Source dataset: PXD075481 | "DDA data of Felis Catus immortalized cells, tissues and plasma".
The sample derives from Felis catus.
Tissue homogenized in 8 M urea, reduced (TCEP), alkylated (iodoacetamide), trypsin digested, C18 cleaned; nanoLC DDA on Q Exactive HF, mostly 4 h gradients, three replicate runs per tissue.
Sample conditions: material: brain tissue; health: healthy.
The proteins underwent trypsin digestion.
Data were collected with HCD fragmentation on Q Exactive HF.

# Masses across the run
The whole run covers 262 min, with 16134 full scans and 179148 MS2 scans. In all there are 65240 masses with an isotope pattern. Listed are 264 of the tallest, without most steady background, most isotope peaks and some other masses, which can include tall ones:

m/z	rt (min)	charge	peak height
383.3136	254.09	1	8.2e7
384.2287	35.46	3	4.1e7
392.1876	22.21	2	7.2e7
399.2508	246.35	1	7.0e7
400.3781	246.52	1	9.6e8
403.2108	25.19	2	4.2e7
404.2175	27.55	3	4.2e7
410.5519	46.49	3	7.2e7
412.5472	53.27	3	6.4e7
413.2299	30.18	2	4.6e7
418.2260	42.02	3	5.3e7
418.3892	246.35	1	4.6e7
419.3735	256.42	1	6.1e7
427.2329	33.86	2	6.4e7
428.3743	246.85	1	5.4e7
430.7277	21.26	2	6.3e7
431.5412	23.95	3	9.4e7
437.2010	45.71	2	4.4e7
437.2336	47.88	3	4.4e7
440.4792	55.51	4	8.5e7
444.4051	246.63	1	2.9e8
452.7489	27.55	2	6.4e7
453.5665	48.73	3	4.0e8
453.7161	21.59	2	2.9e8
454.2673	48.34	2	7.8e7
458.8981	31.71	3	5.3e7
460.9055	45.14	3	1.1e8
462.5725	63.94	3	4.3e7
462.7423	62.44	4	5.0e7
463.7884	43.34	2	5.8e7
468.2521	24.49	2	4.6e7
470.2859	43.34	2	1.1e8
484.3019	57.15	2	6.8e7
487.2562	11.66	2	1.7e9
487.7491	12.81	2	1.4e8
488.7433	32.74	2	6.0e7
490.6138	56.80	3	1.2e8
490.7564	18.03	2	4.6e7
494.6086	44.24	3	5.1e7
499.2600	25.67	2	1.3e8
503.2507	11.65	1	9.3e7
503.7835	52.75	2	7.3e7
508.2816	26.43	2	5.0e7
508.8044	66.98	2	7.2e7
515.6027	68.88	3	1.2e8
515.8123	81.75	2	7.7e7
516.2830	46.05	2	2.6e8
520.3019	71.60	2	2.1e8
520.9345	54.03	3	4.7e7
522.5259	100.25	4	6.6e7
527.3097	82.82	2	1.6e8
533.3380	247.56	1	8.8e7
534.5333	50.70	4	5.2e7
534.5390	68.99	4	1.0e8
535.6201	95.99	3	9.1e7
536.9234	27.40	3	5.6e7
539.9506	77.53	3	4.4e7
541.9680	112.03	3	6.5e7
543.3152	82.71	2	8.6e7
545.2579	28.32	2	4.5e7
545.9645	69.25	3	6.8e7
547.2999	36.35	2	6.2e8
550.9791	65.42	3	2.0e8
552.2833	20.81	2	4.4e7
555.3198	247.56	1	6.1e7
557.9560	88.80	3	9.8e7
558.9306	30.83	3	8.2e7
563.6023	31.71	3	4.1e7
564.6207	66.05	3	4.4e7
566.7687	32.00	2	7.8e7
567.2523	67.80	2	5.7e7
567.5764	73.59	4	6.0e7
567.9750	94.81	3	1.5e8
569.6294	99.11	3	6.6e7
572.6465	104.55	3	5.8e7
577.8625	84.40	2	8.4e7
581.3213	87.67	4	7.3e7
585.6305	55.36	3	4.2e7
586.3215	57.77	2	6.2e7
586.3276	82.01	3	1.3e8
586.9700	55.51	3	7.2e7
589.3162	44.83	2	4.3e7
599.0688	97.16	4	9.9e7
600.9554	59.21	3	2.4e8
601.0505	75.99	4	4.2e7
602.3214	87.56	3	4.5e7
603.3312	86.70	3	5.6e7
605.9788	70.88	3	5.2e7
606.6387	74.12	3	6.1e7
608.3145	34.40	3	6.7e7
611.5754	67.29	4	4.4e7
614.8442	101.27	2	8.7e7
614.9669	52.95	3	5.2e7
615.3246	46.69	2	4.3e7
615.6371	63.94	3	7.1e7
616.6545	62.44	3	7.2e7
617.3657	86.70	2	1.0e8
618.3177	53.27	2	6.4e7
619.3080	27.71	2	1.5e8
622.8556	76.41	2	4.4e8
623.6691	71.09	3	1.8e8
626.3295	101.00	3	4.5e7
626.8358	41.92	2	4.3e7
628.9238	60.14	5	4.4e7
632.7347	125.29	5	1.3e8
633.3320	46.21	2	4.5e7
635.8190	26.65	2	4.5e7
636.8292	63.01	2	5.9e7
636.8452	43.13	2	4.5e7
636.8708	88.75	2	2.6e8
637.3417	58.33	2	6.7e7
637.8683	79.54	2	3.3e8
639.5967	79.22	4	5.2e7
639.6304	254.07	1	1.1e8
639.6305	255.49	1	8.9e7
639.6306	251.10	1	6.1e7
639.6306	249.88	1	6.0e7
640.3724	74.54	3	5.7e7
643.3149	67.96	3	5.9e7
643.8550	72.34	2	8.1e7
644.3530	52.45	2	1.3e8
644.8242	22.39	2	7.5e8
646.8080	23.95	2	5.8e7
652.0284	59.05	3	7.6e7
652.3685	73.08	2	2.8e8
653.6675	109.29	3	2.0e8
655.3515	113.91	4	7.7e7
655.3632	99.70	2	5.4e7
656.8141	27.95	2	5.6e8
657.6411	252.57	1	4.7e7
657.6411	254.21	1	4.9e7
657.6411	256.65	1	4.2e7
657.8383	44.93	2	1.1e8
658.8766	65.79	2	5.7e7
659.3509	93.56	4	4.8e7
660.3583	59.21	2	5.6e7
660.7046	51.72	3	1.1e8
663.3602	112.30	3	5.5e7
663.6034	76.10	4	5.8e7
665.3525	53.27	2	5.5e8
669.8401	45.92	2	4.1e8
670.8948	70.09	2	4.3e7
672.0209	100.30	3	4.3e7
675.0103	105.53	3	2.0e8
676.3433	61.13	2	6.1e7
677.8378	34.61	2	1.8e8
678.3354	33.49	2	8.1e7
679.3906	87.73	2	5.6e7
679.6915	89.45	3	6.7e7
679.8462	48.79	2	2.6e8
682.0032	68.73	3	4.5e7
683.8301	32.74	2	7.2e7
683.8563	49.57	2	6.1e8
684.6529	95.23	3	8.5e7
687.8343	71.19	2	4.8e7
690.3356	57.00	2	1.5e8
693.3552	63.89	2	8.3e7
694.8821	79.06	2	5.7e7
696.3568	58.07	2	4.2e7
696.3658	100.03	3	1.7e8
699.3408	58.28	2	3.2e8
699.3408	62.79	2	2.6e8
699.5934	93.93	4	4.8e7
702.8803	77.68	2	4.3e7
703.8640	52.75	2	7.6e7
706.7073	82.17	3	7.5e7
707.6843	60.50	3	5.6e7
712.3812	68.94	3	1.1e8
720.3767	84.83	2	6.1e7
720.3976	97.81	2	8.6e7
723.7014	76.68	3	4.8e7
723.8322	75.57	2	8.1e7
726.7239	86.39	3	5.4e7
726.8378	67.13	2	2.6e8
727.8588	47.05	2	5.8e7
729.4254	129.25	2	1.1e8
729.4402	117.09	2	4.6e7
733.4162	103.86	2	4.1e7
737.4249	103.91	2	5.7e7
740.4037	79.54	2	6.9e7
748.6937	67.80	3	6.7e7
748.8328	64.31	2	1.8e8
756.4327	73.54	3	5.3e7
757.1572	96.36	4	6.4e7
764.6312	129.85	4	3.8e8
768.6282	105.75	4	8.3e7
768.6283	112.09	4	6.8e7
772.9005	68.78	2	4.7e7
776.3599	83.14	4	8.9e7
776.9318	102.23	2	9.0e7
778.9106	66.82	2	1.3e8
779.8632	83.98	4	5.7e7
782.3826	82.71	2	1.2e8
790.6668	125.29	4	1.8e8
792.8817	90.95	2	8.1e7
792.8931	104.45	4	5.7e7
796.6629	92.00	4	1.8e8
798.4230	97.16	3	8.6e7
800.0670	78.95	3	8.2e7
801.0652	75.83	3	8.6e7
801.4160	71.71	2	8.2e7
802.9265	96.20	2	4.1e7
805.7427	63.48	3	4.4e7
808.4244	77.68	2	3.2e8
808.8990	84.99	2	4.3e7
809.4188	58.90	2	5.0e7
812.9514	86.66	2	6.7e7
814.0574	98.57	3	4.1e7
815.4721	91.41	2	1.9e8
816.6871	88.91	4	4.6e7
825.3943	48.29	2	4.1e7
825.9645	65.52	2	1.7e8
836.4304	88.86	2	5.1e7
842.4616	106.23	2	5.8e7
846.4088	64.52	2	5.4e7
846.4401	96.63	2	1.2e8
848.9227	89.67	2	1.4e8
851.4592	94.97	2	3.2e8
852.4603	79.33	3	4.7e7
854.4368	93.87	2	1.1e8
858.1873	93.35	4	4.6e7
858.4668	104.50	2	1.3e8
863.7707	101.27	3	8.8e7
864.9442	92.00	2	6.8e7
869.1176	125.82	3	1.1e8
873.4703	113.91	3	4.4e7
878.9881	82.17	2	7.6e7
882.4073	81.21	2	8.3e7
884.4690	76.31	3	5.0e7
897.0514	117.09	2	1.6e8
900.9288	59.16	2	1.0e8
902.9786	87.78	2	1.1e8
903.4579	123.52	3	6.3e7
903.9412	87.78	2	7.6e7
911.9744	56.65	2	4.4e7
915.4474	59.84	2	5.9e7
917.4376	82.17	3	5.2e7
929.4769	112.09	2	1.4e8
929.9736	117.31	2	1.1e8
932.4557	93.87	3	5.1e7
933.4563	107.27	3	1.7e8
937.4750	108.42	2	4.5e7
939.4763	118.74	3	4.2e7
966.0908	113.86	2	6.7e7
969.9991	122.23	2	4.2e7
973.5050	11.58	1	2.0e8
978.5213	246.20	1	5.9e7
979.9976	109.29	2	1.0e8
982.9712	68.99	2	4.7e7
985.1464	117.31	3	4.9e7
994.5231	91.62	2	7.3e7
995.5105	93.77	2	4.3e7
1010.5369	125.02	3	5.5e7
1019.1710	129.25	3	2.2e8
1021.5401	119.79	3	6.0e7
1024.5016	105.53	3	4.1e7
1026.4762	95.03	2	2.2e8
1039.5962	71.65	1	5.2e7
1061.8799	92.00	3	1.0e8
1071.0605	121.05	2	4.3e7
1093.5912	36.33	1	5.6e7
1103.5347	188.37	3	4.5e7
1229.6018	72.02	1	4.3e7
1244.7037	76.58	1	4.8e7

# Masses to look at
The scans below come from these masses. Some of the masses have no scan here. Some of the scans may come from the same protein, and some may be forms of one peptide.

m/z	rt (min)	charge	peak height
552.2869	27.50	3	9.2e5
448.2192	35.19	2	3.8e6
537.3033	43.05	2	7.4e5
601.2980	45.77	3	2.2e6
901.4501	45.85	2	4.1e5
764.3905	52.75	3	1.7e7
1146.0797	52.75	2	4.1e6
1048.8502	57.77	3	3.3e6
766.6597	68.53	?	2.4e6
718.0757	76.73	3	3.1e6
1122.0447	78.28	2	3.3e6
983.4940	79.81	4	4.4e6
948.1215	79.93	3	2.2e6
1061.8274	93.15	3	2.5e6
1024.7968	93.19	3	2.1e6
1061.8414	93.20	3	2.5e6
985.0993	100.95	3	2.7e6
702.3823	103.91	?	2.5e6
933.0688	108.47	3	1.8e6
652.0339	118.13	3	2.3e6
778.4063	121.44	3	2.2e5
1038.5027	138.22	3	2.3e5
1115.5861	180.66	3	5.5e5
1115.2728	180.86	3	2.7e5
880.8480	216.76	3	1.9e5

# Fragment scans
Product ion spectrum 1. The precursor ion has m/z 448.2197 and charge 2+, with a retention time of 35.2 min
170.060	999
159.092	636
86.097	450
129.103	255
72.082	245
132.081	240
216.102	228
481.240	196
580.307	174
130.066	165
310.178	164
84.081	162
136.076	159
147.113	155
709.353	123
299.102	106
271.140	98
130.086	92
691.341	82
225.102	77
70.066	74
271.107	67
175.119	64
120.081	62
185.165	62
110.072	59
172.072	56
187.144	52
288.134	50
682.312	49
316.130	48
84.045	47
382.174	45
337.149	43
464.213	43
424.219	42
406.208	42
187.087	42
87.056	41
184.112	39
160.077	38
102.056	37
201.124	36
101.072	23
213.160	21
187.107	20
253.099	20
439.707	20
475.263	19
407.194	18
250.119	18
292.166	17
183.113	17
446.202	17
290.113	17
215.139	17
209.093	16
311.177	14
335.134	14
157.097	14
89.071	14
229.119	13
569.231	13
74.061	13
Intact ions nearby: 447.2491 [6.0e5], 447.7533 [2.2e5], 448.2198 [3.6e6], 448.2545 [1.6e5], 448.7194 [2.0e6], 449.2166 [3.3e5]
What it could be:
  WEVGNYK | 0.99
From: Protein kinase C and casein kinase substrate in neurons protein 1 (PACSIN1, A0ABI8A013)
Annotated peaks:
- 147.11: y1
- 310.18: y2
- 424.22: y3
- 481.24: y4
- 580.31: y5
- 709.35: y6
- 316.13: b2
- 129.10: y1-H2O
- 130.09: y1-NH3
- 292.17: y2-H2O
- 406.21: y3-H2O
- 407.19: y3-NH3
- 464.21: y4-NH3
- 691.34: y6-H2O
- 569.23: b5-NH3
- 288.13: a2
- 439.71: p-NH3++
- 271.14: int(VGN)
- 335.13: int(GNY)
- 72.08: imm. V
- 84.05: imm. E-H2O
- 84.08: imm. K-NH3
- 87.06: imm. N
- 102.06: imm. E
- 136.08: imm. Y
- 159.09: imm. W

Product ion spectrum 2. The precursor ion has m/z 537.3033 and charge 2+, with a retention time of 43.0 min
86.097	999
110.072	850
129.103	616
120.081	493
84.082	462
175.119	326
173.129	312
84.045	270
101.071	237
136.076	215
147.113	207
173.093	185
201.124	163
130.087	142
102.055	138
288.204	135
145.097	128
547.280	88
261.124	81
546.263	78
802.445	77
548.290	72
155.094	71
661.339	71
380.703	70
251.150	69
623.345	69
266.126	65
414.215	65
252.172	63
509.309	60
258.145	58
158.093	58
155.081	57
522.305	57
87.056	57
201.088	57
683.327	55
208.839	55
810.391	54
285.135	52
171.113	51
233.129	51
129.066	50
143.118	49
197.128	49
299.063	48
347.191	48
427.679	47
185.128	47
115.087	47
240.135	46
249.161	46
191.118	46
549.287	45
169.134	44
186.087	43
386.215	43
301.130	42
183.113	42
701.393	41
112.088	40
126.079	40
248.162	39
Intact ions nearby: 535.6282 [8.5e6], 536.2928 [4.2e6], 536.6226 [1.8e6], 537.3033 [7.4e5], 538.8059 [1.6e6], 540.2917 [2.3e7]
What it could be:
  SILHYIAEK | 0.99
From: glutathione transferase (GSTA4, A0ABI7YEF1)
Annotated peaks:
- 147.11: y1
- 347.19: y3
- 623.35: y5
- 380.70: y6++
- 201.12: b2
- 129.10: y1-H2O
- 130.09: y1-NH3
- 258.15: y2-H2O
- 183.11: b2-H2O
- 173.13: a2
- 414.22: int(LHY)
- 84.05: imm. E-H2O
- 84.08: imm. K-NH3
- 86.10: imm. L/I
- 102.06: imm. E
- 110.07: imm. H
- 136.08: imm. Y

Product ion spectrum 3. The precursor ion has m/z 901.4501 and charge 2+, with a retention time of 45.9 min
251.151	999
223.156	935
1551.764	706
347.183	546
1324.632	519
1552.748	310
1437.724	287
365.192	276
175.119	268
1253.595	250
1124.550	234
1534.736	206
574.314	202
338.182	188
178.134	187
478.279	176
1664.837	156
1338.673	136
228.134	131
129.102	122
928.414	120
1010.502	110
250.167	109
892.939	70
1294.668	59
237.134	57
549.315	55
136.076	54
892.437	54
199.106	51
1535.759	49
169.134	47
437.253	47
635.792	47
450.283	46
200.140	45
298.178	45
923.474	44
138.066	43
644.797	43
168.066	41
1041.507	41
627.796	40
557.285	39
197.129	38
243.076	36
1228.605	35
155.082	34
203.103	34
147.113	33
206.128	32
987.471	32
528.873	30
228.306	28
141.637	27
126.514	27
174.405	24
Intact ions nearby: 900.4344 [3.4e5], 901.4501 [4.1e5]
What it could be:
  HLNLAENSSYVHVYR | 0.99
From: Protein kinase C and casein kinase substrate in neurons protein 1 (PACSIN1, A0ABI8A013)
Annotated peaks:
- 175.12: y1
- 338.18: y2
- 437.25: y3
- 574.31: y4
- 923.47: y7
- 1010.50: y8
- 1124.55: y9
- 1253.60: y10
- 1324.63: y11
- 1437.72: y12
- 1551.76: y13
- 1664.84: y14
- 251.15: b2
- 365.19: b3
- 478.28: b4
- 549.32: b5
- 1228.61: b11
- 557.29: y4-NH3
- 1534.74: y13-NH3
- 347.18: b3-H2O
- 223.16: a2
- 450.28: a4
- 892.44: p-H2O++
- 892.94: p-NH3++
- 200.14: int(LN-CO)
- 228.13: int(LN)
- 237.13: int(VH)
- 136.08: imm. Y

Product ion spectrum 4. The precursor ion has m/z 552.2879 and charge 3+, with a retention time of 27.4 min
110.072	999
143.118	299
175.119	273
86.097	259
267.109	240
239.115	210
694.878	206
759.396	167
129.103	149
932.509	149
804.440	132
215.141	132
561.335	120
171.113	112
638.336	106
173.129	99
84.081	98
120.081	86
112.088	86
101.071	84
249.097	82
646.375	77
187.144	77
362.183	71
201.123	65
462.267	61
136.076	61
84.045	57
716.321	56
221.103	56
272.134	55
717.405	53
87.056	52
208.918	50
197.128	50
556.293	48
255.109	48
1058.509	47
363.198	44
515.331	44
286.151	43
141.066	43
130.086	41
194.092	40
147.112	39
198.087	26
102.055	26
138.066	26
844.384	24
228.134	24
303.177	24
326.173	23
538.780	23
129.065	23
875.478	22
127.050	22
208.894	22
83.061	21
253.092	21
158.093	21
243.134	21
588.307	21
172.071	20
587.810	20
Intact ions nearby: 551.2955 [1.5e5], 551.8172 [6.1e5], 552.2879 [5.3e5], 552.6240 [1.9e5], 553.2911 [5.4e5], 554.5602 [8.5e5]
What it could be:
  HEITVTLQC(+57.02)AGNRR | 0.90
From: sulfite oxidase (SUOX, A0ABI7ZJ66)
Annotated peaks:
- 175.12: y1
- 587.81: y10++
- 638.34: y11++
- 694.88: y12++
- 759.40: y13++
- 267.11: b2
- 158.09: y1-NH3
- 243.13: y4-NH3++
- 556.29: y5-NH3
- 716.32: y6-NH3
- 844.38: y7-NH3
- 1058.51: y9-NH3
- 249.10: b2-H2O
- 362.18: b3-H2O
- 239.12: a2
- 129.07: int(AG)
- 172.07: int(GN)
- 173.13: int(TV-CO)
- 187.14: int(IT-CO)
- 197.13: int(IT-H2O)
- 201.12: int(TV)
- 215.14: int(IT)
- 84.05: imm. E-H2O
- 86.10: imm. L/I
- 87.06: imm. N
- 101.07: imm. Q
- 102.06: imm. E
- 110.07: imm. H
- 112.09: imm. R-NH3
- 588.31: y10++ M+1

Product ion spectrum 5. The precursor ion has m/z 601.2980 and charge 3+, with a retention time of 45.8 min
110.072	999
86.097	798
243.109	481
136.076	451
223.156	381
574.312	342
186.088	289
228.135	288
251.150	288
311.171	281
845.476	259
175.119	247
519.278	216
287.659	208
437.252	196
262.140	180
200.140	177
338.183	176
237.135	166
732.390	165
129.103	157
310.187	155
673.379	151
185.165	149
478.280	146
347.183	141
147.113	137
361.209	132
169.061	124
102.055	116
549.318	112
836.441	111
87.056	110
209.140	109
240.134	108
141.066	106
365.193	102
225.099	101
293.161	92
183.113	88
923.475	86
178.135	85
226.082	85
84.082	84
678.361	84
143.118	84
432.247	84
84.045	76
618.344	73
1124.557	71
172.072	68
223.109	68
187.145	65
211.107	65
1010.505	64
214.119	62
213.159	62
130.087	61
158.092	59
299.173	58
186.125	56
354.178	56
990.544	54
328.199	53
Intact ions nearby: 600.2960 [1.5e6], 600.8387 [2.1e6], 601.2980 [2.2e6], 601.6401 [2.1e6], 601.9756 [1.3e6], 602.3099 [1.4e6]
The same neutral mass as scan 3, in a different charge state and at about the same time. The peaks in common include that scan's b5, y1, y2, y3, y4, y7, y8 and y9.
What it could be:
  HLNLAENSSYVHVYR | 0.99
From: Protein kinase C and casein kinase substrate in neurons protein 1 (PACSIN1, A0ABI8A013)
Annotated peaks:
- 175.12: y1
- 338.18: y2
- 437.25: y3
- 574.31: y4
- 287.66: y4++
- 673.38: y5
- 836.44: y6
- 923.48: y7
- 1010.51: y8
- 1124.56: y9
- 251.15: b2
- 365.19: b3
- 478.28: b4
- 549.32: b5
- 678.36: b6
- 158.09: y1-NH3
- 347.18: b3-H2O
- 223.16: a2
- 200.14: int(LN-CO)
- 209.14: int(VH-CO)
- 228.14: int(LN)
- 237.14: int(VH)
- 299.17: int(NLA)
- 84.05: imm. E-H2O
- 86.10: imm. L/I
- 87.06: imm. N
- 102.06: imm. E
- 110.07: imm. H
- 136.08: imm. Y

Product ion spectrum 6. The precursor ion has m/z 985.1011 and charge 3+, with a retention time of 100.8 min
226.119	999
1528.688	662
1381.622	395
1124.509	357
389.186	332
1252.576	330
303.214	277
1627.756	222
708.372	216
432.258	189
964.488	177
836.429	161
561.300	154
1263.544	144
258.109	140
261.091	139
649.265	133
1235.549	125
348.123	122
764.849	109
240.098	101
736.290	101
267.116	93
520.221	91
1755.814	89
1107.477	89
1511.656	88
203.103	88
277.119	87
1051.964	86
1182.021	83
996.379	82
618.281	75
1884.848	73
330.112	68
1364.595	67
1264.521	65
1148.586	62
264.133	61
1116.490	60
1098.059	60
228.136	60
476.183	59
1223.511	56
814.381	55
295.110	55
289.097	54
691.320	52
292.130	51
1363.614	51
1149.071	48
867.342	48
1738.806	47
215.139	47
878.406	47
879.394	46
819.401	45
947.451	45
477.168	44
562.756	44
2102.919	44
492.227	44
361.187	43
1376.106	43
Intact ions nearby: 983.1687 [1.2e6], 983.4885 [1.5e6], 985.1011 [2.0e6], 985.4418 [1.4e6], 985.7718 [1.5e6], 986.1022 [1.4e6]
What it could be:
  TTPQYMESMEQVFEQC(+57.02)QQFEEKR | 0.99
From: Protein kinase C and casein kinase substrate in neurons protein 1 (PACSIN1, A0ABI8A013)
Annotated peaks:
- 303.21: y2
- 432.26: y3
- 561.30: y4
- 708.37: y5
- 836.43: y6
- 964.49: y7
- 1124.51: y8
- 1252.58: y9
- 1381.62: y10
- 691.32: y10++
- 1528.69: y11
- 764.85: y11++
- 1627.76: y12
- 814.38: y12++
- 1755.81: y13
- 878.41: y13++
- 1884.85: y14
- 2102.92: y16
- 1051.96: y16++
- 1116.49: y17++
- 1182.02: y18++
- 1263.54: y19++
- 1376.11: y21++
- 203.10: b2
- 819.40: y6-NH3
- 947.45: y7-NH3
- 1235.55: y9-NH3
- 618.28: y9-NH3++
- 1363.61: y10-H2O
- 1364.60: y10-NH3
- 1511.66: y11-NH3
- 226.12: int(PQ)
- 228.14: int(QV)
- 240.10: int(EQ-H2O)
- 258.11: int(EQ)
- 261.09: int(ME)
- 264.13: int(QY-CO)
- 267.12: int(YM-CO)
- 277.12: int(FE)
- 289.10: int(QC(+57.02))
- 292.13: int(QY)
- 295.11: int(YM)
- 330.11: int(MES-H2O)
- 348.12: int(MES)
- 476.18: int(SMEQ)
- 477.17: int(ESME)
- 520.22: int(PQYM)
- 649.27: int(PQYME)

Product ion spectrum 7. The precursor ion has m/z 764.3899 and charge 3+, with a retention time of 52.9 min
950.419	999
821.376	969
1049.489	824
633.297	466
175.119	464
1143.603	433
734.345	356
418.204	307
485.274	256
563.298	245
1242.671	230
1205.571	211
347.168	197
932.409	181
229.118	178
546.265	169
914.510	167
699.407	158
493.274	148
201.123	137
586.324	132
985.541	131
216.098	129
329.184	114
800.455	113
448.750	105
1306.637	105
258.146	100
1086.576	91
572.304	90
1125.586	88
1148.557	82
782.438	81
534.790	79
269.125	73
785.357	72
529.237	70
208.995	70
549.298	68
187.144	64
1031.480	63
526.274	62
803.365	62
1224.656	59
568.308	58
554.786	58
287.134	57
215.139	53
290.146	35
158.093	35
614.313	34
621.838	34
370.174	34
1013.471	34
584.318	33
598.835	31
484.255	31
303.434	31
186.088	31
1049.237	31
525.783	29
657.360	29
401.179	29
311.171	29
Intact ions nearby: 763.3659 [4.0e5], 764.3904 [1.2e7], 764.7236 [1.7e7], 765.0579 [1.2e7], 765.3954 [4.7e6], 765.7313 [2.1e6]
What it could be:
  KAEGVTLTNATGVVESTSQAGDR | 0.99
From: Protein kinase C and casein kinase substrate in neurons protein 1 (PACSIN1, A0ABI8A013)
Annotated peaks:
- 175.12: y1
- 290.15: y2
- 347.17: y3
- 418.20: y4
- 546.27: y5
- 633.30: y6
- 734.35: y7
- 821.38: y8
- 950.42: y9
- 1049.49: y10
- 1148.56: y11
- 1205.57: y12
- 1306.64: y13
- 329.18: b3
- 485.27: b5
- 586.32: b6
- 699.41: b7
- 800.46: b8
- 985.54: b10
- 493.27: b10++
- 1086.58: b11
- 1143.60: b12
- 572.30: b12++
- 1242.67: b13
- 621.84: b13++
- 158.09: y1-NH3
- 401.18: y4-NH3
- 529.24: y5-NH3
- 803.37: y8-H2O
- 932.41: y9-H2O
- 1031.48: y10-H2O
- 311.17: b3-H2O
- 568.31: b6-H2O
- 782.44: b8-H2O
- 448.75: b9-H2O++
- 534.79: b11-H2O++
- 1125.59: b12-H2O
- 563.30: b12-H2O++
- 1224.66: b13-H2O
- 186.09: int(NA)
- 187.14: int(TL-CO)
- 201.12: int(VT)
- 215.14: int(TL)
- 216.10: int(TN)
- 229.12: int(VE)
- 258.15: int(GVT)
- 269.13: int(TNA-H2O)
- 287.13: int(TNA)

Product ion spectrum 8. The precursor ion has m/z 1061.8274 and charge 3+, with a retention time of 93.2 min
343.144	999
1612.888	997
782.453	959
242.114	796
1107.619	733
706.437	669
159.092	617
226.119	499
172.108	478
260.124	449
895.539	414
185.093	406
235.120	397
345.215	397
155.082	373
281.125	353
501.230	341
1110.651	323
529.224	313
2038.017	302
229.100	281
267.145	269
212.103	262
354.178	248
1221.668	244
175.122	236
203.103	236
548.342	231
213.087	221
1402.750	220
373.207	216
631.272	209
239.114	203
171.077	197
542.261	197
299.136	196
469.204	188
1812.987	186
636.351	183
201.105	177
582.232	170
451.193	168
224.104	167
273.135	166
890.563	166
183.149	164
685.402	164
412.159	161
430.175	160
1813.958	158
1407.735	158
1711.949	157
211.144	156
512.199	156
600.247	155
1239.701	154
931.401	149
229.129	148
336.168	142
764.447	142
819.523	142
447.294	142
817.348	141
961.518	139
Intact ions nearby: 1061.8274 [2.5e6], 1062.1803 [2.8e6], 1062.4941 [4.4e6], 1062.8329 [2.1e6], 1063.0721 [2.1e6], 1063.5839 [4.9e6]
What it could be:
  STSGPGMPMNWPQFEEWNPDLPHTATKK | 0.90
From: Protein kinase C and casein kinase substrate in neurons protein 1 (PACSIN1, A0ABI8A013)
Annotated peaks:
- 447.29: y4
- 548.34: y5
- 685.40: y6
- 782.45: y7
- 895.54: y8
- 1107.62: y10
- 1221.67: y11
- 1407.74: y12
- 2038.02: y17
- 764.45: y7-H2O
- 171.08: b2-H2O
- 469.20: b6-H2O
- 600.25: b7-H2O
- 212.10: int(GPG)
- 224.10: int(SGP-H2O)
- 242.11: int(SGP)
- 299.14: int(SGPG)
- 336.17: int(PHT)
- 343.14: int(PMN)
- 412.16: int(EWN-H2O)
- 430.18: int(EWN)
- 529.22: int(PMNW)
- 631.27: int(PQFEE)
- 636.35: int(PHTATK)
- 817.35: int(PQFEEW)
- 159.09: imm. W
Likely co-fragmented peptide: TTGIVMDSGDGVTHTVPIYEGYALPHAILR (3+), giving b2 203.10, b3 260.12, b4 373.21, y6 706.44, y7 819.52, y8 890.56, y10 1110.65, y12 1402.75, y14 1612.89, y15 1711.95

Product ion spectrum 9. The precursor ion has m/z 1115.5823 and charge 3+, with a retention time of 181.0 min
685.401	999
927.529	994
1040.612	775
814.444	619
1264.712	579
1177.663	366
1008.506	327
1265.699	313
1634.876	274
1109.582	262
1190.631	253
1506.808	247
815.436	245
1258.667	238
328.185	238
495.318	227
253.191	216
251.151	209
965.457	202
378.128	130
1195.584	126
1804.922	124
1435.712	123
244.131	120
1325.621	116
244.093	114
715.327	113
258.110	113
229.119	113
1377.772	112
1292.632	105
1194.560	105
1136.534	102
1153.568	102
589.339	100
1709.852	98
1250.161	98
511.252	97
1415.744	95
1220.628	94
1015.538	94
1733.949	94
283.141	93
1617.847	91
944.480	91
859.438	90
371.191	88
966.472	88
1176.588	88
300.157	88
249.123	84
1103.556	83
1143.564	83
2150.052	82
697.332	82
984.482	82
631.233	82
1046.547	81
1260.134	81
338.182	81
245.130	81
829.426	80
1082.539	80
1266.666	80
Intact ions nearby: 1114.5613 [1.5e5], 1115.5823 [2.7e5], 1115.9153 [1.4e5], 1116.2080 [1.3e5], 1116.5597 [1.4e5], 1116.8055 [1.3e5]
What it could be:
  EGISQEALHTQMLTAVQEISHLIEPLASAAR at M+1 | 0.80
  EGISQEALHTQMLTAVQ(+0.98)EISHLIEPLASAAR | 0.05
From: Talin 1 (TLN1, A0ABI7X3Y4)
Annotated peaks under the best match:
- 685.40: y7
- 814.44: y8
- 927.53: y9
- 1040.61: y10
- 1177.66: y11
- 589.34: y11++
- 1264.71: y12
- 1377.77: y13
- 1506.81: y14
- 1634.88: y15
- 1733.95: y16
- 1258.67: y23++
- 1015.54: y28+++
- 300.16: b3
- 715.33: b7
- 965.46: b9
- 1194.56: b11
- 1325.62: b12
- 1709.85: b16
- 1617.85: y15-NH3
- 1250.16: y23-NH3++
- 2150.05: b20-NH3
- 1143.56: b21-H2O++
- 1109.58: p-NH3+++
- 245.13: int(ML)
- 251.15: int(LH)
- 258.11: int(QE)
- 338.18: int(ISH)
- 371.19: int(QEI)

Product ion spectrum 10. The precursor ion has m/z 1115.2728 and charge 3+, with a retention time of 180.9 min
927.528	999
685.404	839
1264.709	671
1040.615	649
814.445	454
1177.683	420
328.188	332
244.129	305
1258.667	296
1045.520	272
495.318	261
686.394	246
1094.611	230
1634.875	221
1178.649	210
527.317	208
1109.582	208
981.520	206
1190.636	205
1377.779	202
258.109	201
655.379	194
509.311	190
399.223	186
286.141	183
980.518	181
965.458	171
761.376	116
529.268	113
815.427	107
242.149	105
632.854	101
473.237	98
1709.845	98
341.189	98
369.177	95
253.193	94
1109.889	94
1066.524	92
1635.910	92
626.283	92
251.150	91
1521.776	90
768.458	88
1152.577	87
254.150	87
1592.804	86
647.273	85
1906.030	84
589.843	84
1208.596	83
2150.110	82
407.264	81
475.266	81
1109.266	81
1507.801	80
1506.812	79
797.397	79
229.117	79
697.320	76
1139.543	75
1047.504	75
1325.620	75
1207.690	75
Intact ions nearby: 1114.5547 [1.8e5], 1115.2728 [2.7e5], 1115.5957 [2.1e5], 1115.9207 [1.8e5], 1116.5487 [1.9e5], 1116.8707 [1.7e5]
What it could be:
  EGISQEALHTQMLTAVQEISHLIEPLASAAR | 0.90
From: Talin 1 (TLN1, A0ABI7X3Y4)
Annotated peaks:
- 475.27: y5
- 685.40: y7
- 814.45: y8
- 927.53: y9
- 1040.62: y10
- 1177.68: y11
- 1264.71: y12
- 632.85: y12++
- 1377.78: y13
- 1506.81: y14
- 1634.88: y15
- 1906.03: y18
- 1258.67: y23++
- 965.46: b9
- 1066.52: b10
- 1325.62: b12
- 1709.85: b16
- 1152.58: b21++
- 369.18: b4-H2O
- 626.28: b6-H2O
- 697.32: b7-H2O
- 761.38: b14-H2O++
- 1592.80: b15-H2O
- 797.40: b15-NH3++
- 1109.27: p-H2O+++
- 1109.58: p-NH3+++
- 251.15: int(LH)
- 258.11: int(QE)

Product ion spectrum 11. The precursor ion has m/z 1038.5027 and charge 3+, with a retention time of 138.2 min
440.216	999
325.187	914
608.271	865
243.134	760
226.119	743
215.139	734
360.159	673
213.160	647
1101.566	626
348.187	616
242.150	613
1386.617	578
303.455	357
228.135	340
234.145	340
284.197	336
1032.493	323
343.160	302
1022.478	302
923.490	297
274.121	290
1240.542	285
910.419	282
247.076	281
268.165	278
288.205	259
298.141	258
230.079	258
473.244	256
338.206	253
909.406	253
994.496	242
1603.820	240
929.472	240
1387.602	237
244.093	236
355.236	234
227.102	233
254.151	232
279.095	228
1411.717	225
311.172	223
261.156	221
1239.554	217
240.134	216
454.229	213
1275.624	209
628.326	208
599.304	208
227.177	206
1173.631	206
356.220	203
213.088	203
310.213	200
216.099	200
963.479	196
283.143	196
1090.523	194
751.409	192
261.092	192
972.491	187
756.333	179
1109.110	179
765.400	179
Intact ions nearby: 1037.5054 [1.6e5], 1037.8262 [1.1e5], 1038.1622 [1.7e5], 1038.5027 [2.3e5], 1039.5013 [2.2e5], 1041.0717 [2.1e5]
What it could be:
  ELLENPVQPINDLSYFGC(+57.02)LDSVMENSK at M+2 | 0.80
  ELLENPVQPIN(+0.98)DLSYFGC(+57.02)LDSVMENSK at M+1 | 0.10
From: Talin 1 (TLN1, A0ABI7X3Y4)
Annotated peaks under the best match:
- 234.15: y2
- 348.19: y3
- 608.27: y5
- 909.41: y8
- 1022.48: y9
- 1239.55: y11
- 1386.62: y12
- 243.13: b2
- 356.22: b3
- 599.30: b5
- 923.49: b8
- 338.21: b3-H2O
- 215.14: a2
- 311.17: int(NPV)
- 325.19: int(PVQ)
- 343.16: int(IND)
- 360.16: int(VME)
- 440.22: int(ENPV)
- 454.23: int(LENP)

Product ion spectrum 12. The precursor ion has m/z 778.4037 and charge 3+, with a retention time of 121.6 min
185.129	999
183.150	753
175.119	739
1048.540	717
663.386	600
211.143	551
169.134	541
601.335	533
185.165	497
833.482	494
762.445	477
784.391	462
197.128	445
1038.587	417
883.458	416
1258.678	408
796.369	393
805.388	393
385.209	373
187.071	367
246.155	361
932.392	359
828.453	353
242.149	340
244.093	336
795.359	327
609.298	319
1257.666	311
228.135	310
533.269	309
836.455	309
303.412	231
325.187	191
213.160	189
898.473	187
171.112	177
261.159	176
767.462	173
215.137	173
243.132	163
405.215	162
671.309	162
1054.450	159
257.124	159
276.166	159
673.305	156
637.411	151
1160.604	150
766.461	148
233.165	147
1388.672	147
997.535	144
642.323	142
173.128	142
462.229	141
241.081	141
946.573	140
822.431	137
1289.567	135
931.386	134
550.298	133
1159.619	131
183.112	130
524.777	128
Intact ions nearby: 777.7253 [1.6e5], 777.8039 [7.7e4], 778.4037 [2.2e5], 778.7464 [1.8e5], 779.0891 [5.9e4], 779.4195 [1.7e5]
What it could be:
  VIPVLEDNYMYLVIEEHTR | 0.90
From: Metallo-beta-lactamase domain-containing protein (HAGHL, A0ABI7WLM9)
Annotated peaks:
- 175.12: y1
- 276.17: y2
- 671.31: y5
- 784.39: y6
- 883.46: y7
- 1159.62: y9
- 213.16: b2
- 185.17: a2

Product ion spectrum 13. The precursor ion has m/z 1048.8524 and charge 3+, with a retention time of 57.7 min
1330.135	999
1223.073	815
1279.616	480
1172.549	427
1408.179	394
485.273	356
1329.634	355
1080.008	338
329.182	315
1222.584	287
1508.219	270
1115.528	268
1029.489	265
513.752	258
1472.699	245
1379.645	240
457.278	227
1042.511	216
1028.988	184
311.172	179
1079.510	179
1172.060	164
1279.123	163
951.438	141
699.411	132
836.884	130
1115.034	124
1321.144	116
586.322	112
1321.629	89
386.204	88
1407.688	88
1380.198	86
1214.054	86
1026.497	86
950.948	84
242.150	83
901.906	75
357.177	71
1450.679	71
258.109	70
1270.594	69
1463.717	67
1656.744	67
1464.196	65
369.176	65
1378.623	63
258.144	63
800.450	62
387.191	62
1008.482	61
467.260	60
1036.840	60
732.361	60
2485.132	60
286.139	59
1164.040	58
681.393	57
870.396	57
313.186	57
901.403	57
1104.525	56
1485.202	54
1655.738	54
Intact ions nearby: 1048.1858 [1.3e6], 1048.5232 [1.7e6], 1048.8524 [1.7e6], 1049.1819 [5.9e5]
What it could be:
  KAEGVTLTN(+0.98)ATGVVESTSQAGDRGSVSSYDR at M+1 | 0.90
From: Protein kinase C and casein kinase substrate in neurons protein 1 (PACSIN1, A0ABI8A013)
Annotated peaks:
- 870.40: y8
- 1026.50: y9
- 513.75: y9++
- 836.88: y16++
- 901.40: y17++
- 950.95: y18++
- 1028.99: y20++
- 1079.51: y21++
- 1115.03: y22++
- 1172.55: y23++
- 1223.07: y24++
- 1279.62: y25++
- 1330.14: y26++
- 1379.65: y27++
- 1408.18: y28++
- 1472.70: y29++
- 1508.22: y30++
- 329.18: b3
- 386.20: b4
- 485.27: b5
- 586.32: b6
- 699.41: b7
- 800.45: b8
- 1485.20: b30++
- 1008.48: y9-H2O
- 1655.74: y16-NH3
- 1164.04: y23-NH3++
- 1214.05: y24-H2O++
- 1270.59: y25-H2O++
- 1321.14: y26-H2O++
- 1321.63: y26-NH3++
- 1463.72: y29-H2O++
- 1464.20: y29-NH3++
- 311.17: b3-H2O
- 369.18: b4-NH3
- 467.26: b5-H2O
- 681.39: b7-H2O
- 457.28: a5
- 1042.51: p-H2O+++
- 258.11: int(AEG)
- 258.14: int(GVT)
- 286.14: int(EGV)
- 357.18: int(AEGV)
- 387.19: int(EGVT)
- 901.91: y17++ M+1
- 1029.49: y20++ M+1
- 1080.01: y21++ M+1
- 1115.53: y22++ M+1
- 1656.74: y16-NH3 M+1

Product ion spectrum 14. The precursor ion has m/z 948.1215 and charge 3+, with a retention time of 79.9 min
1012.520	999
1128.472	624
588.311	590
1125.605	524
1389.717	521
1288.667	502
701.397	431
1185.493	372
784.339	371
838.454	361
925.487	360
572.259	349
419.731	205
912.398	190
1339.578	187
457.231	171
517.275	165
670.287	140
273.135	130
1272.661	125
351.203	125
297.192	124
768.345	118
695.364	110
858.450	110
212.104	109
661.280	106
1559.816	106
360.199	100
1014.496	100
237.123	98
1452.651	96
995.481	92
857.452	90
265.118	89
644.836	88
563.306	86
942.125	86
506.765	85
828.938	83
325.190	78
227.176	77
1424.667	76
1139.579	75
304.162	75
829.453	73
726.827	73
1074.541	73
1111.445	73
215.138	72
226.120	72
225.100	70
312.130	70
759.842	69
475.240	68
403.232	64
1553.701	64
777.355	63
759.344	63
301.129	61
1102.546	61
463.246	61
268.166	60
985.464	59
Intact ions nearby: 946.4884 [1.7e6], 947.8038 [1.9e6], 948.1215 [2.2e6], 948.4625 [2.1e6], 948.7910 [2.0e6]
What it could be:
  NWRDPDQTDGPGLTYLSSHIANVER at M+1 | 0.99
From: Gelsolin (GSN, A0ABI7X3H6)
Annotated peaks:
- 304.16: y2
- 403.23: y3
- 517.28: y4
- 588.31: y5
- 701.40: y6
- 351.20: y6++
- 838.45: y7
- 419.73: y7++
- 925.49: y8
- 463.25: y8++
- 1012.52: y9
- 506.77: y9++
- 1125.61: y10
- 563.31: y10++
- 1288.67: y11
- 644.84: y11++
- 1389.72: y12
- 695.36: y12++
- 1559.82: y14
- 828.94: y15++
- 857.45: y16++
- 301.13: b2
- 457.23: b3
- 572.26: b4
- 784.34: b6
- 912.40: b7
- 1128.47: b9
- 1185.49: b10
- 1339.58: b12
- 670.29: b12++
- 1452.65: b13
- 726.83: b13++
- 1553.70: b14
- 777.36: b14++
- 1111.45: b9-NH3
- 661.28: b12-H2O++
- 768.35: b14-H2O++
- 273.14: a2
- 1424.67: a13
- 942.13: p-NH3+++
- 212.10: int(GPG)
- 215.14: int(LT)
- 225.10: int(SH)
- 237.12: int(TY-CO)
- 265.12: int(TY)
- 268.17: int(PGL)
- 312.13: int(SSH)
- 325.19: int(GPGL)

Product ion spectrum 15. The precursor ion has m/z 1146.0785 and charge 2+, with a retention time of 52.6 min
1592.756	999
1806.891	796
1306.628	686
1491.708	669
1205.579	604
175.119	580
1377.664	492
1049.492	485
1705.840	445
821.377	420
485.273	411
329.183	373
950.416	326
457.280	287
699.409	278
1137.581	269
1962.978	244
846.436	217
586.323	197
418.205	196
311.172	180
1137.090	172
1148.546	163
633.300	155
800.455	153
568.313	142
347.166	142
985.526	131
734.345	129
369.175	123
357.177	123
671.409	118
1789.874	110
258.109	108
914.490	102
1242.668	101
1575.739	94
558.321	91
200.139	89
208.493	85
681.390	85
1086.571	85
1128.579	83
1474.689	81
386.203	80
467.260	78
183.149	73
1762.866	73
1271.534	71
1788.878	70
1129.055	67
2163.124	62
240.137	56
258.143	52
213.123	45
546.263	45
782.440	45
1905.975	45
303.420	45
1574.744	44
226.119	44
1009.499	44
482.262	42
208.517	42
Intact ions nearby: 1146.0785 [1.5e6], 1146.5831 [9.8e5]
The same neutral mass as scan 7, at another charge and at about the same time. Recurring here: that scan's y6, y7, y8, y9, y10, y11, y12 and y13.
What it could be:
  KAEGVTLTNATGVVESTSQAGDR | 0.99
From: Protein kinase C and casein kinase substrate in neurons protein 1 (PACSIN1, A0ABI8A013)
Annotated peaks:
- 175.12: y1
- 347.17: y3
- 418.21: y4
- 546.26: y5
- 633.30: y6
- 734.35: y7
- 821.38: y8
- 950.42: y9
- 1049.49: y10
- 1148.55: y11
- 1205.58: y12
- 1306.63: y13
- 1377.66: y14
- 1491.71: y15
- 1592.76: y16
- 1705.84: y17
- 1806.89: y18
- 1905.98: y19
- 1962.98: y20
- 200.14: b2
- 329.18: b3
- 386.20: b4
- 485.27: b5
- 586.32: b6
- 699.41: b7
- 800.46: b8
- 914.49: b9
- 985.53: b10
- 1086.57: b11
- 1242.67: b13
- 1474.69: y15-NH3
- 1574.74: y16-H2O
- 1575.74: y16-NH3
- 1788.88: y18-H2O
- 1789.87: y18-NH3
- 311.17: b3-H2O
- 369.18: b4-NH3
- 467.26: b5-H2O
- 568.31: b6-H2O
- 681.39: b7-H2O
- 782.44: b8-H2O
- 457.28: a5
- 671.41: a7
- 1137.09: p-H2O++
- 1137.58: p-NH3++
- 258.11: int(AEG)
- 357.18: int(AEGV)

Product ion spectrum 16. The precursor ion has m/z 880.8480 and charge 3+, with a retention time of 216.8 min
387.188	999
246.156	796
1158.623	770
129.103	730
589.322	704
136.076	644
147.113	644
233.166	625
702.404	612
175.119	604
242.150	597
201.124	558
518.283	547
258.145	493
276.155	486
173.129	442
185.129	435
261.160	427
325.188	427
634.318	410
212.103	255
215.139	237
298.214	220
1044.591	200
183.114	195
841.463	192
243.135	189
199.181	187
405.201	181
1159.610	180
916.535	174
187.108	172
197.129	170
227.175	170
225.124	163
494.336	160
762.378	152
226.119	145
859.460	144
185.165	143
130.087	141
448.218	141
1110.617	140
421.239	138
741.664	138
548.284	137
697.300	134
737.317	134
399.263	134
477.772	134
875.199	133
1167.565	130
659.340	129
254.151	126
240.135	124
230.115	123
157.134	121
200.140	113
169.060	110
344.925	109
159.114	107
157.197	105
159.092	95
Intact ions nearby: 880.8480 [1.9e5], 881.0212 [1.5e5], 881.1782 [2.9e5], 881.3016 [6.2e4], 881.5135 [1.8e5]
What it could be:
  FLVGNQLSLADVILLQTILALEEK | 0.99
From: glutathione transferase (GSTA4, A0ABI7YEF1)
Annotated peaks:
- 147.11: y1
- 276.16: y2
- 405.20: y3
- 518.28: y4
- 589.32: y5
- 702.40: y6
- 916.54: y8
- 1044.59: y9
- 261.16: b2
- 859.46: b8
- 1158.62: b11
- 129.10: y1-H2O
- 130.09: y1-NH3
- 258.15: y2-H2O
- 387.19: y3-H2O
- 841.46: b8-H2O
- 233.17: a2
- 157.13: int(LA-CO)
- 173.13: int(LS-CO)
- 183.11: int(LS-H2O)
- 185.13: int(LA)
- 197.13: int(TI-H2O)
- 199.18: int(IL-CO)
- 201.12: int(LS)
- 212.10: int(QT-H2O)
- 215.14: int(TI)
- 225.12: int(LE-H2O)
- 227.18: int(IL)
- 230.12: int(QT)
- 242.15: int(QL)
- 243.14: int(LE)
- 298.21: int(ILA)
- 399.26: int(TILA)

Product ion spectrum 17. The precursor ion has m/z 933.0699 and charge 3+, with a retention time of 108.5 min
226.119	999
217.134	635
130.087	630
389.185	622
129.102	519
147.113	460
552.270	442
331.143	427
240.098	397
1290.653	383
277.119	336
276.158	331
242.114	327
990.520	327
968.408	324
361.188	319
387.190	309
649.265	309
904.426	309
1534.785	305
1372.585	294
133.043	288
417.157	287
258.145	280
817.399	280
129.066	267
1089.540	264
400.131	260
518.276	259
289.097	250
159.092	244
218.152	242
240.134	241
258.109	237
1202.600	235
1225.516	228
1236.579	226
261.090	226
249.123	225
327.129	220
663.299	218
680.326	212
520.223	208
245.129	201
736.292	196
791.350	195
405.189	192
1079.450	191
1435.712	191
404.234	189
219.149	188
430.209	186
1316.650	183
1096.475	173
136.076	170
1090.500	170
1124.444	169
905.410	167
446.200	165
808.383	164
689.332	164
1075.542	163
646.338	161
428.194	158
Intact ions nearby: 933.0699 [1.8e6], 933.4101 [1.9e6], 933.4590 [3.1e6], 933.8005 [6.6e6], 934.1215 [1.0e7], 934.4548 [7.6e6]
Relative to scan 6, this peptide measures about 156.09 Da lighter. Shifted by that mass: scan 6's y3 to 276.16 (y2 here), y5 to 552.27 (y4 here), y6 to 680.33 (y5 here), y7 to 808.38 (y6 here), y8 to 968.41 (y7 here).
What it could be:
  TTPQYMESMEQVFEQC(+57.02)QQFEEK | 0.90
From: Protein kinase C and casein kinase substrate in neurons protein 1 (PACSIN1, A0ABI8A013)
Annotated peaks:
- 147.11: y1
- 276.16: y2
- 552.27: y4
- 680.33: y5
- 808.38: y6
- 968.41: y7
- 1096.48: y8
- 1225.52: y9
- 1372.59: y10
- 129.10: y1-H2O
- 130.09: y1-NH3
- 258.15: y2-H2O
- 387.19: y3-H2O
- 663.30: y5-NH3
- 791.35: y6-NH3
- 1079.45: y8-NH3
- 417.16: int(QC(+57.02)Q)
- 520.22: int(PQYM)
- 649.27: int(PQYME)
- 133.04: imm. C(cam)
- 136.08: imm. Y
Likely co-fragmented peptide: SGPFGQIFRPDNFVFGQSGAGNNWAK (3+), giving y2 218.15, b3 242.11, b4 389.19, y4 518.28, y8 817.40, y9 904.43, b9 990.52, b11 1202.60, y12 1236.58

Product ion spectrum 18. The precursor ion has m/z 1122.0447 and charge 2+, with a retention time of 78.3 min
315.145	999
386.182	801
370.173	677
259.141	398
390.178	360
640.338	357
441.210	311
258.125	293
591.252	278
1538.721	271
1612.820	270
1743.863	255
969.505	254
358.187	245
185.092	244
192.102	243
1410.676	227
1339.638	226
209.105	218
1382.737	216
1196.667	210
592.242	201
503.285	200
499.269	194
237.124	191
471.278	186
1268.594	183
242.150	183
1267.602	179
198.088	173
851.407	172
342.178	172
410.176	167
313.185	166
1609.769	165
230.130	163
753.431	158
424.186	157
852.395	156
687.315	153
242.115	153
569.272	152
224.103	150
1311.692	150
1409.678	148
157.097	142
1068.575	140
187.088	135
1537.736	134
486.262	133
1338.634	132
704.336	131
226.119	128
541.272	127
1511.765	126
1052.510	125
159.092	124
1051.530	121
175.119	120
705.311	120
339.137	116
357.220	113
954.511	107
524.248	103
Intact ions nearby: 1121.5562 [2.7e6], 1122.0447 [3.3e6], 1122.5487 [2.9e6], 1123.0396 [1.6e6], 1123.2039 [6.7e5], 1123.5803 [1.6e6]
What it could be: unknown

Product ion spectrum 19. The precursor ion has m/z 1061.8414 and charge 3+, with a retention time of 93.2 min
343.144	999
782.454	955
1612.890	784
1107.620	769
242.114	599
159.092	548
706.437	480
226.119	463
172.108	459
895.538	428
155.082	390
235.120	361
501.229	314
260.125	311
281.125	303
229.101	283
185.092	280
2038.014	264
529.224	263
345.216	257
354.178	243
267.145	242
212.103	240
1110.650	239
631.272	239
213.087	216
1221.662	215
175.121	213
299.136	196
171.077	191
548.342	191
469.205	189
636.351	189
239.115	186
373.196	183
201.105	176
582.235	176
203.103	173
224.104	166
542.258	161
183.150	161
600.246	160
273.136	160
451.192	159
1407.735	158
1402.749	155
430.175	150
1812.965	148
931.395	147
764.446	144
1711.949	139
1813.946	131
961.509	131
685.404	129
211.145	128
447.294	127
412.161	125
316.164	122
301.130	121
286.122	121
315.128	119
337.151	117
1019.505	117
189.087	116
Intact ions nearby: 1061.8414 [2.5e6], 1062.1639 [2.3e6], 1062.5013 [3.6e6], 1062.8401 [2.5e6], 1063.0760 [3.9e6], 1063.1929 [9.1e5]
The same precursor as scan 8 and at about the same time. Shared peaks include that scan's y5, y6, y7, y8, y10, y11, y12 and y17.
What it could be:
  STSGPGMPMNWPQFEEWNPDLPHTATKK | 0.90
From: Protein kinase C and casein kinase substrate in neurons protein 1 (PACSIN1, A0ABI8A013)
Annotated peaks:
- 447.29: y4
- 548.34: y5
- 685.40: y6
- 782.45: y7
- 895.54: y8
- 1107.62: y10
- 1221.66: y11
- 1407.74: y12
- 2038.01: y17
- 1019.51: y17++
- 189.09: b2
- 764.45: y7-H2O
- 171.08: b2-H2O
- 315.13: b4-H2O
- 469.21: b6-H2O
- 600.25: b7-H2O
- 212.10: int(GPG)
- 224.10: int(SGP-H2O)
- 242.11: int(SGP)
- 286.12: int(PGM)
- 299.14: int(SGPG)
- 343.14: int(PMN)
- 412.16: int(EWN-H2O)
- 430.18: int(EWN)
- 529.22: int(PMNW)
- 631.27: int(PQFEE)
- 636.35: int(PHTATK)
- 159.09: imm. W
Likely co-fragmented peptide: TTGIVMDSGDGVTHTVPIYEGYALPHAILR (3+), giving y1 175.12, b2 203.10, b3 260.13, y6 706.44, y10 1110.65, y12 1402.75, y14 1612.89, y15 1711.95

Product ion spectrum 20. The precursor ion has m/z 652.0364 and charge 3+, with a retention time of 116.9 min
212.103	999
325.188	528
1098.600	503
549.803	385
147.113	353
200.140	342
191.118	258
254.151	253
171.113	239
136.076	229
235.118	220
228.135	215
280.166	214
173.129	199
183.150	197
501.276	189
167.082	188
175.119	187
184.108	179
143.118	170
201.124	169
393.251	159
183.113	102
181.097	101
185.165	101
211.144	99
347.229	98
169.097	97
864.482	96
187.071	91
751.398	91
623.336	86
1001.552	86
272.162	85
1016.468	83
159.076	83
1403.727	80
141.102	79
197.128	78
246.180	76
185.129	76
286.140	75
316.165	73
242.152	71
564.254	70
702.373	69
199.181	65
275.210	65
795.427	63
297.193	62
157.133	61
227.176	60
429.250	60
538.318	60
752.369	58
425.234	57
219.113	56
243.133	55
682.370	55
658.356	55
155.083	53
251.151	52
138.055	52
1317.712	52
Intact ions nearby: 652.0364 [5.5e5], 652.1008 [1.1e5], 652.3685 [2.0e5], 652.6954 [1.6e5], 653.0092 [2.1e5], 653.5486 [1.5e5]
What it could be:
  IPNILSAFPHLQEFTVK | 0.99
From: glutathione transferase (GSTA4, A0ABI7YEF1)
Annotated peaks:
- 147.11: y1
- 246.18: y2
- 347.23: y3
- 623.34: y5
- 751.40: y6
- 864.48: y7
- 1001.55: y8
- 501.28: y8++
- 1098.60: y9
- 549.80: y9++
- 1403.73: y12
- 702.37: y12++
- 211.14: b2
- 325.19: b3
- 795.43: b14-H2O++
- 183.15: a2
- 297.19: a3
- 254.15: int(LSA-H2O)
- 272.16: int(LSA)
- 316.17: int(AFP)
- 752.37: int(PHLQEF)

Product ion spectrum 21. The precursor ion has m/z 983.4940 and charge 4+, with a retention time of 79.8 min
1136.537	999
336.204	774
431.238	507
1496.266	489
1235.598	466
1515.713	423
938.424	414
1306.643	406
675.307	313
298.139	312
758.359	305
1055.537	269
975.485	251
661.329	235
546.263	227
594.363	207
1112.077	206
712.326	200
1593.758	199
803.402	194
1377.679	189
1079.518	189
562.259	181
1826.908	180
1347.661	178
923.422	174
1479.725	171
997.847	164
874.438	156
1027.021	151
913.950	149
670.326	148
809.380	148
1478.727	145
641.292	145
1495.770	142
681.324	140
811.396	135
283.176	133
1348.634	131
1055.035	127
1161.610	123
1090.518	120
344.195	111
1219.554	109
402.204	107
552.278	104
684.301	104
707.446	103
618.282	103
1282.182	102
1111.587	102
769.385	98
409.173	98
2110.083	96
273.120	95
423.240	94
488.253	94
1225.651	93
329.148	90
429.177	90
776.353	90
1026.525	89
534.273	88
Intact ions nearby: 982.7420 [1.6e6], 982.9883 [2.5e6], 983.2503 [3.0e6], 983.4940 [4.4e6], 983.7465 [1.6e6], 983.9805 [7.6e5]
What it could be:
  VHVSEEGAEPEAMLQVLGPKPTLPAGAEDTAKEDAANR at M+3 | 0.60
  VHVSEEGAEPEAMLQ(+0.98)VLGPKPTLPAGAEDTAKEDAANR at M+2 | 0.40
From: Gelsolin (GSN, A0ABI7X3H6)
Annotated peaks under the best match:
- 431.24: y4
- 546.26: y5
- 675.31: y6
- 803.40: y7
- 402.20: y7++
- 874.44: y8
- 975.49: y9
- 488.25: y9++
- 1090.52: y10
- 1219.55: y11
- 1515.71: y15
- 758.36: y15++
- 1826.91: y18
- 913.95: y18++
- 1026.53: y20++
- 1055.04: y21++
- 1111.59: y22++
- 1495.77: y29++
- 336.20: b3
- 423.24: b4
- 552.28: b5
- 681.32: b6
- 809.38: b8
- 938.42: b9
- 618.28: b12++
- 329.15: y6-H2O++
- 534.27: b5-H2O
- 1282.18: b25-H2O++
- 283.18: int(GPK)
- 298.14: int(AEP)
- 670.33: int(PEAMLQ)
- 1027.02: y20++ M+1
- 1055.54: y21++ M+1
- 1496.27: y29++ M+1

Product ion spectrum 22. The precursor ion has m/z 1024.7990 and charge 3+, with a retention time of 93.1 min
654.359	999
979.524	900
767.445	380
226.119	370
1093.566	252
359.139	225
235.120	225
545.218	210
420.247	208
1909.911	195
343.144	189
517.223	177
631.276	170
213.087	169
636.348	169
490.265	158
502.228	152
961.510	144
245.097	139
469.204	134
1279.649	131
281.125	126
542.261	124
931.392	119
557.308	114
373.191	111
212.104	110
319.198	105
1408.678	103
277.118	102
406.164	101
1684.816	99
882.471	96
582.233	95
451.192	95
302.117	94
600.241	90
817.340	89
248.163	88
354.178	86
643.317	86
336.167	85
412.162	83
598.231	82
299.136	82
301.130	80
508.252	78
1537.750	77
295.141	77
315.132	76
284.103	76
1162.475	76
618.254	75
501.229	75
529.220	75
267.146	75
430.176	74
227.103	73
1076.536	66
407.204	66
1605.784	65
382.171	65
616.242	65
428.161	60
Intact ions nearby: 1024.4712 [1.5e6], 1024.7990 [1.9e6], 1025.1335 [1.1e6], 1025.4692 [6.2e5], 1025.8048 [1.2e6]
What it could be:
  STSGPGMPM(+15.99)NWPQFEEWNPDLPHTATK at M+1 | 0.75
  STSGPGM(+15.99)PMNWPQFEEWNPDLPHTATK at M+1 | 0.15
From: Protein kinase C and casein kinase substrate in neurons protein 1 (PACSIN1, A0ABI8A013)
Annotated peaks under the best match:
- 248.16: y2
- 319.20: y3
- 420.25: y4
- 557.31: y5
- 654.36: y6
- 767.45: y7
- 882.47: y8
- 979.52: y9
- 490.27: y9++
- 1093.57: y10
- 1279.65: y11
- 1408.68: y12
- 1537.75: y13
- 1684.82: y14
- 1909.91: y16
- 618.25: b7
- 1162.48: b11
- 636.35: y6-H2O
- 961.51: y9-H2O
- 1076.54: y10-NH3
- 315.13: b4-H2O
- 469.20: b6-H2O
- 600.24: b7-H2O
- 212.10: int(NP)
- 213.09: int(PD)
- 226.12: int(PQ)
- 235.12: int(PH)
- 245.10: int(PM(+15.99))
- 277.12: int(FE)
- 299.14: int(SGPG)
- 301.13: int(NW)
- 336.17: int(PHT)
- 343.14: int(GPGM)
- 359.14: int(PM(+15.99)N)
- 373.19: int(PQF)
- 406.16: int(FEE)
- 407.20: int(PHTA)
- 412.16: int(EWN-H2O)
- 430.18: int(EWN)
- 502.23: int(PQFE)
- 508.25: int(PHTAT)
- 545.22: int(PM(+15.99)NW)
- 631.28: int(PQFEE)

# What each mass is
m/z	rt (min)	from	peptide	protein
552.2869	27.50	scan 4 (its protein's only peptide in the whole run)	HEITVTLQC(+57.02)AGNRR	SUOX (rests on one peptide)
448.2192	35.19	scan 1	WEVGNYK	PACSIN1
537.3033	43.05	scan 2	SILHYIAEK	GSTA4
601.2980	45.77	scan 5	HLNLAENSSYVHVYR	PACSIN1
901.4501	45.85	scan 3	HLNLAENSSYVHVYR	PACSIN1
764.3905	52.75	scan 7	KAEGVTLTNATGVVESTSQAGDR	PACSIN1
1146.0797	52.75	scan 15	KAEGVTLTNATGVVESTSQAGDR	PACSIN1
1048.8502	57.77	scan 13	KAEGVTLTN(+0.98)ATGVVESTSQAGDRGSVSSYDR at M+1	PACSIN1
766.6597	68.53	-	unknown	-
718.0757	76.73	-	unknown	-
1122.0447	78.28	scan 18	unknown	-
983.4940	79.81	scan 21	VHVSEEGAEPEAMLQVLGPKPTLPAGAEDTAKEDAANR at M+3 (uncertain)	GSN
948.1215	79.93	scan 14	NWRDPDQTDGPGLTYLSSHIANVER at M+1	GSN
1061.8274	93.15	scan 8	STSGPGMPMNWPQFEEWNPDLPHTATKK	PACSIN1
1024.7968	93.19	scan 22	STSGPGMPM(+15.99)NWPQFEEWNPDLPHTATK at M+1 (site uncertain)	PACSIN1
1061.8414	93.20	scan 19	STSGPGMPMNWPQFEEWNPDLPHTATKK	PACSIN1
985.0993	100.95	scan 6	TTPQYMESMEQVFEQC(+57.02)QQFEEKR	PACSIN1
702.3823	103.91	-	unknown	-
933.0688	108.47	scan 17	TTPQYMESMEQVFEQC(+57.02)QQFEEK	PACSIN1
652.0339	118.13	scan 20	IPNILSAFPHLQEFTVK	GSTA4
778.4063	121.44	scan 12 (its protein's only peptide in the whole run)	VIPVLEDNYMYLVIEEHTR	HAGHL (rests on one peptide)
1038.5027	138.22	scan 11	ELLENPVQPINDLSYFGC(+57.02)LDSVMENSK at M+2 (uncertain)	TLN1
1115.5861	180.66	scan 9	EGISQEALHTQMLTAVQEISHLIEPLASAAR at M+1 (uncertain)	TLN1
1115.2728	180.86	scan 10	EGISQEALHTQMLTAVQEISHLIEPLASAAR	TLN1
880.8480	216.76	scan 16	FLVGNQLSLADVILLQTILALEEK	GSTA4

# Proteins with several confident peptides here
- Scans 1, 3, 5, 6, 7, 8, 13, 15, 17, 19 and 22: 8 peptides of Protein kinase C and casein kinase substrate in neurons protein 1 (PACSIN1, A0ABI8A013). These scans cover residues 20-26, 219-241, 255-269, 289-316 and 322-352 of its 444 residues.
- Scans 2, 16 and 20: 3 peptides of glutathione transferase (GSTA4, A0ABI7YEF1). These scans cover residues 70-78 and 147-187 of its 222 residues.
- Scans 9, 10 and 11: 2 peptides of Talin 1 (TLN1, A0ABI7X3Y4). These scans cover residues 1392-1418 and 1708-1738 of its 2558 residues.
- Scans 14 and 21: 2 peptides of Gelsolin (GSN, A0ABI7X3H6). These scans cover residues 267-304 and 404-428 of its 791 residues.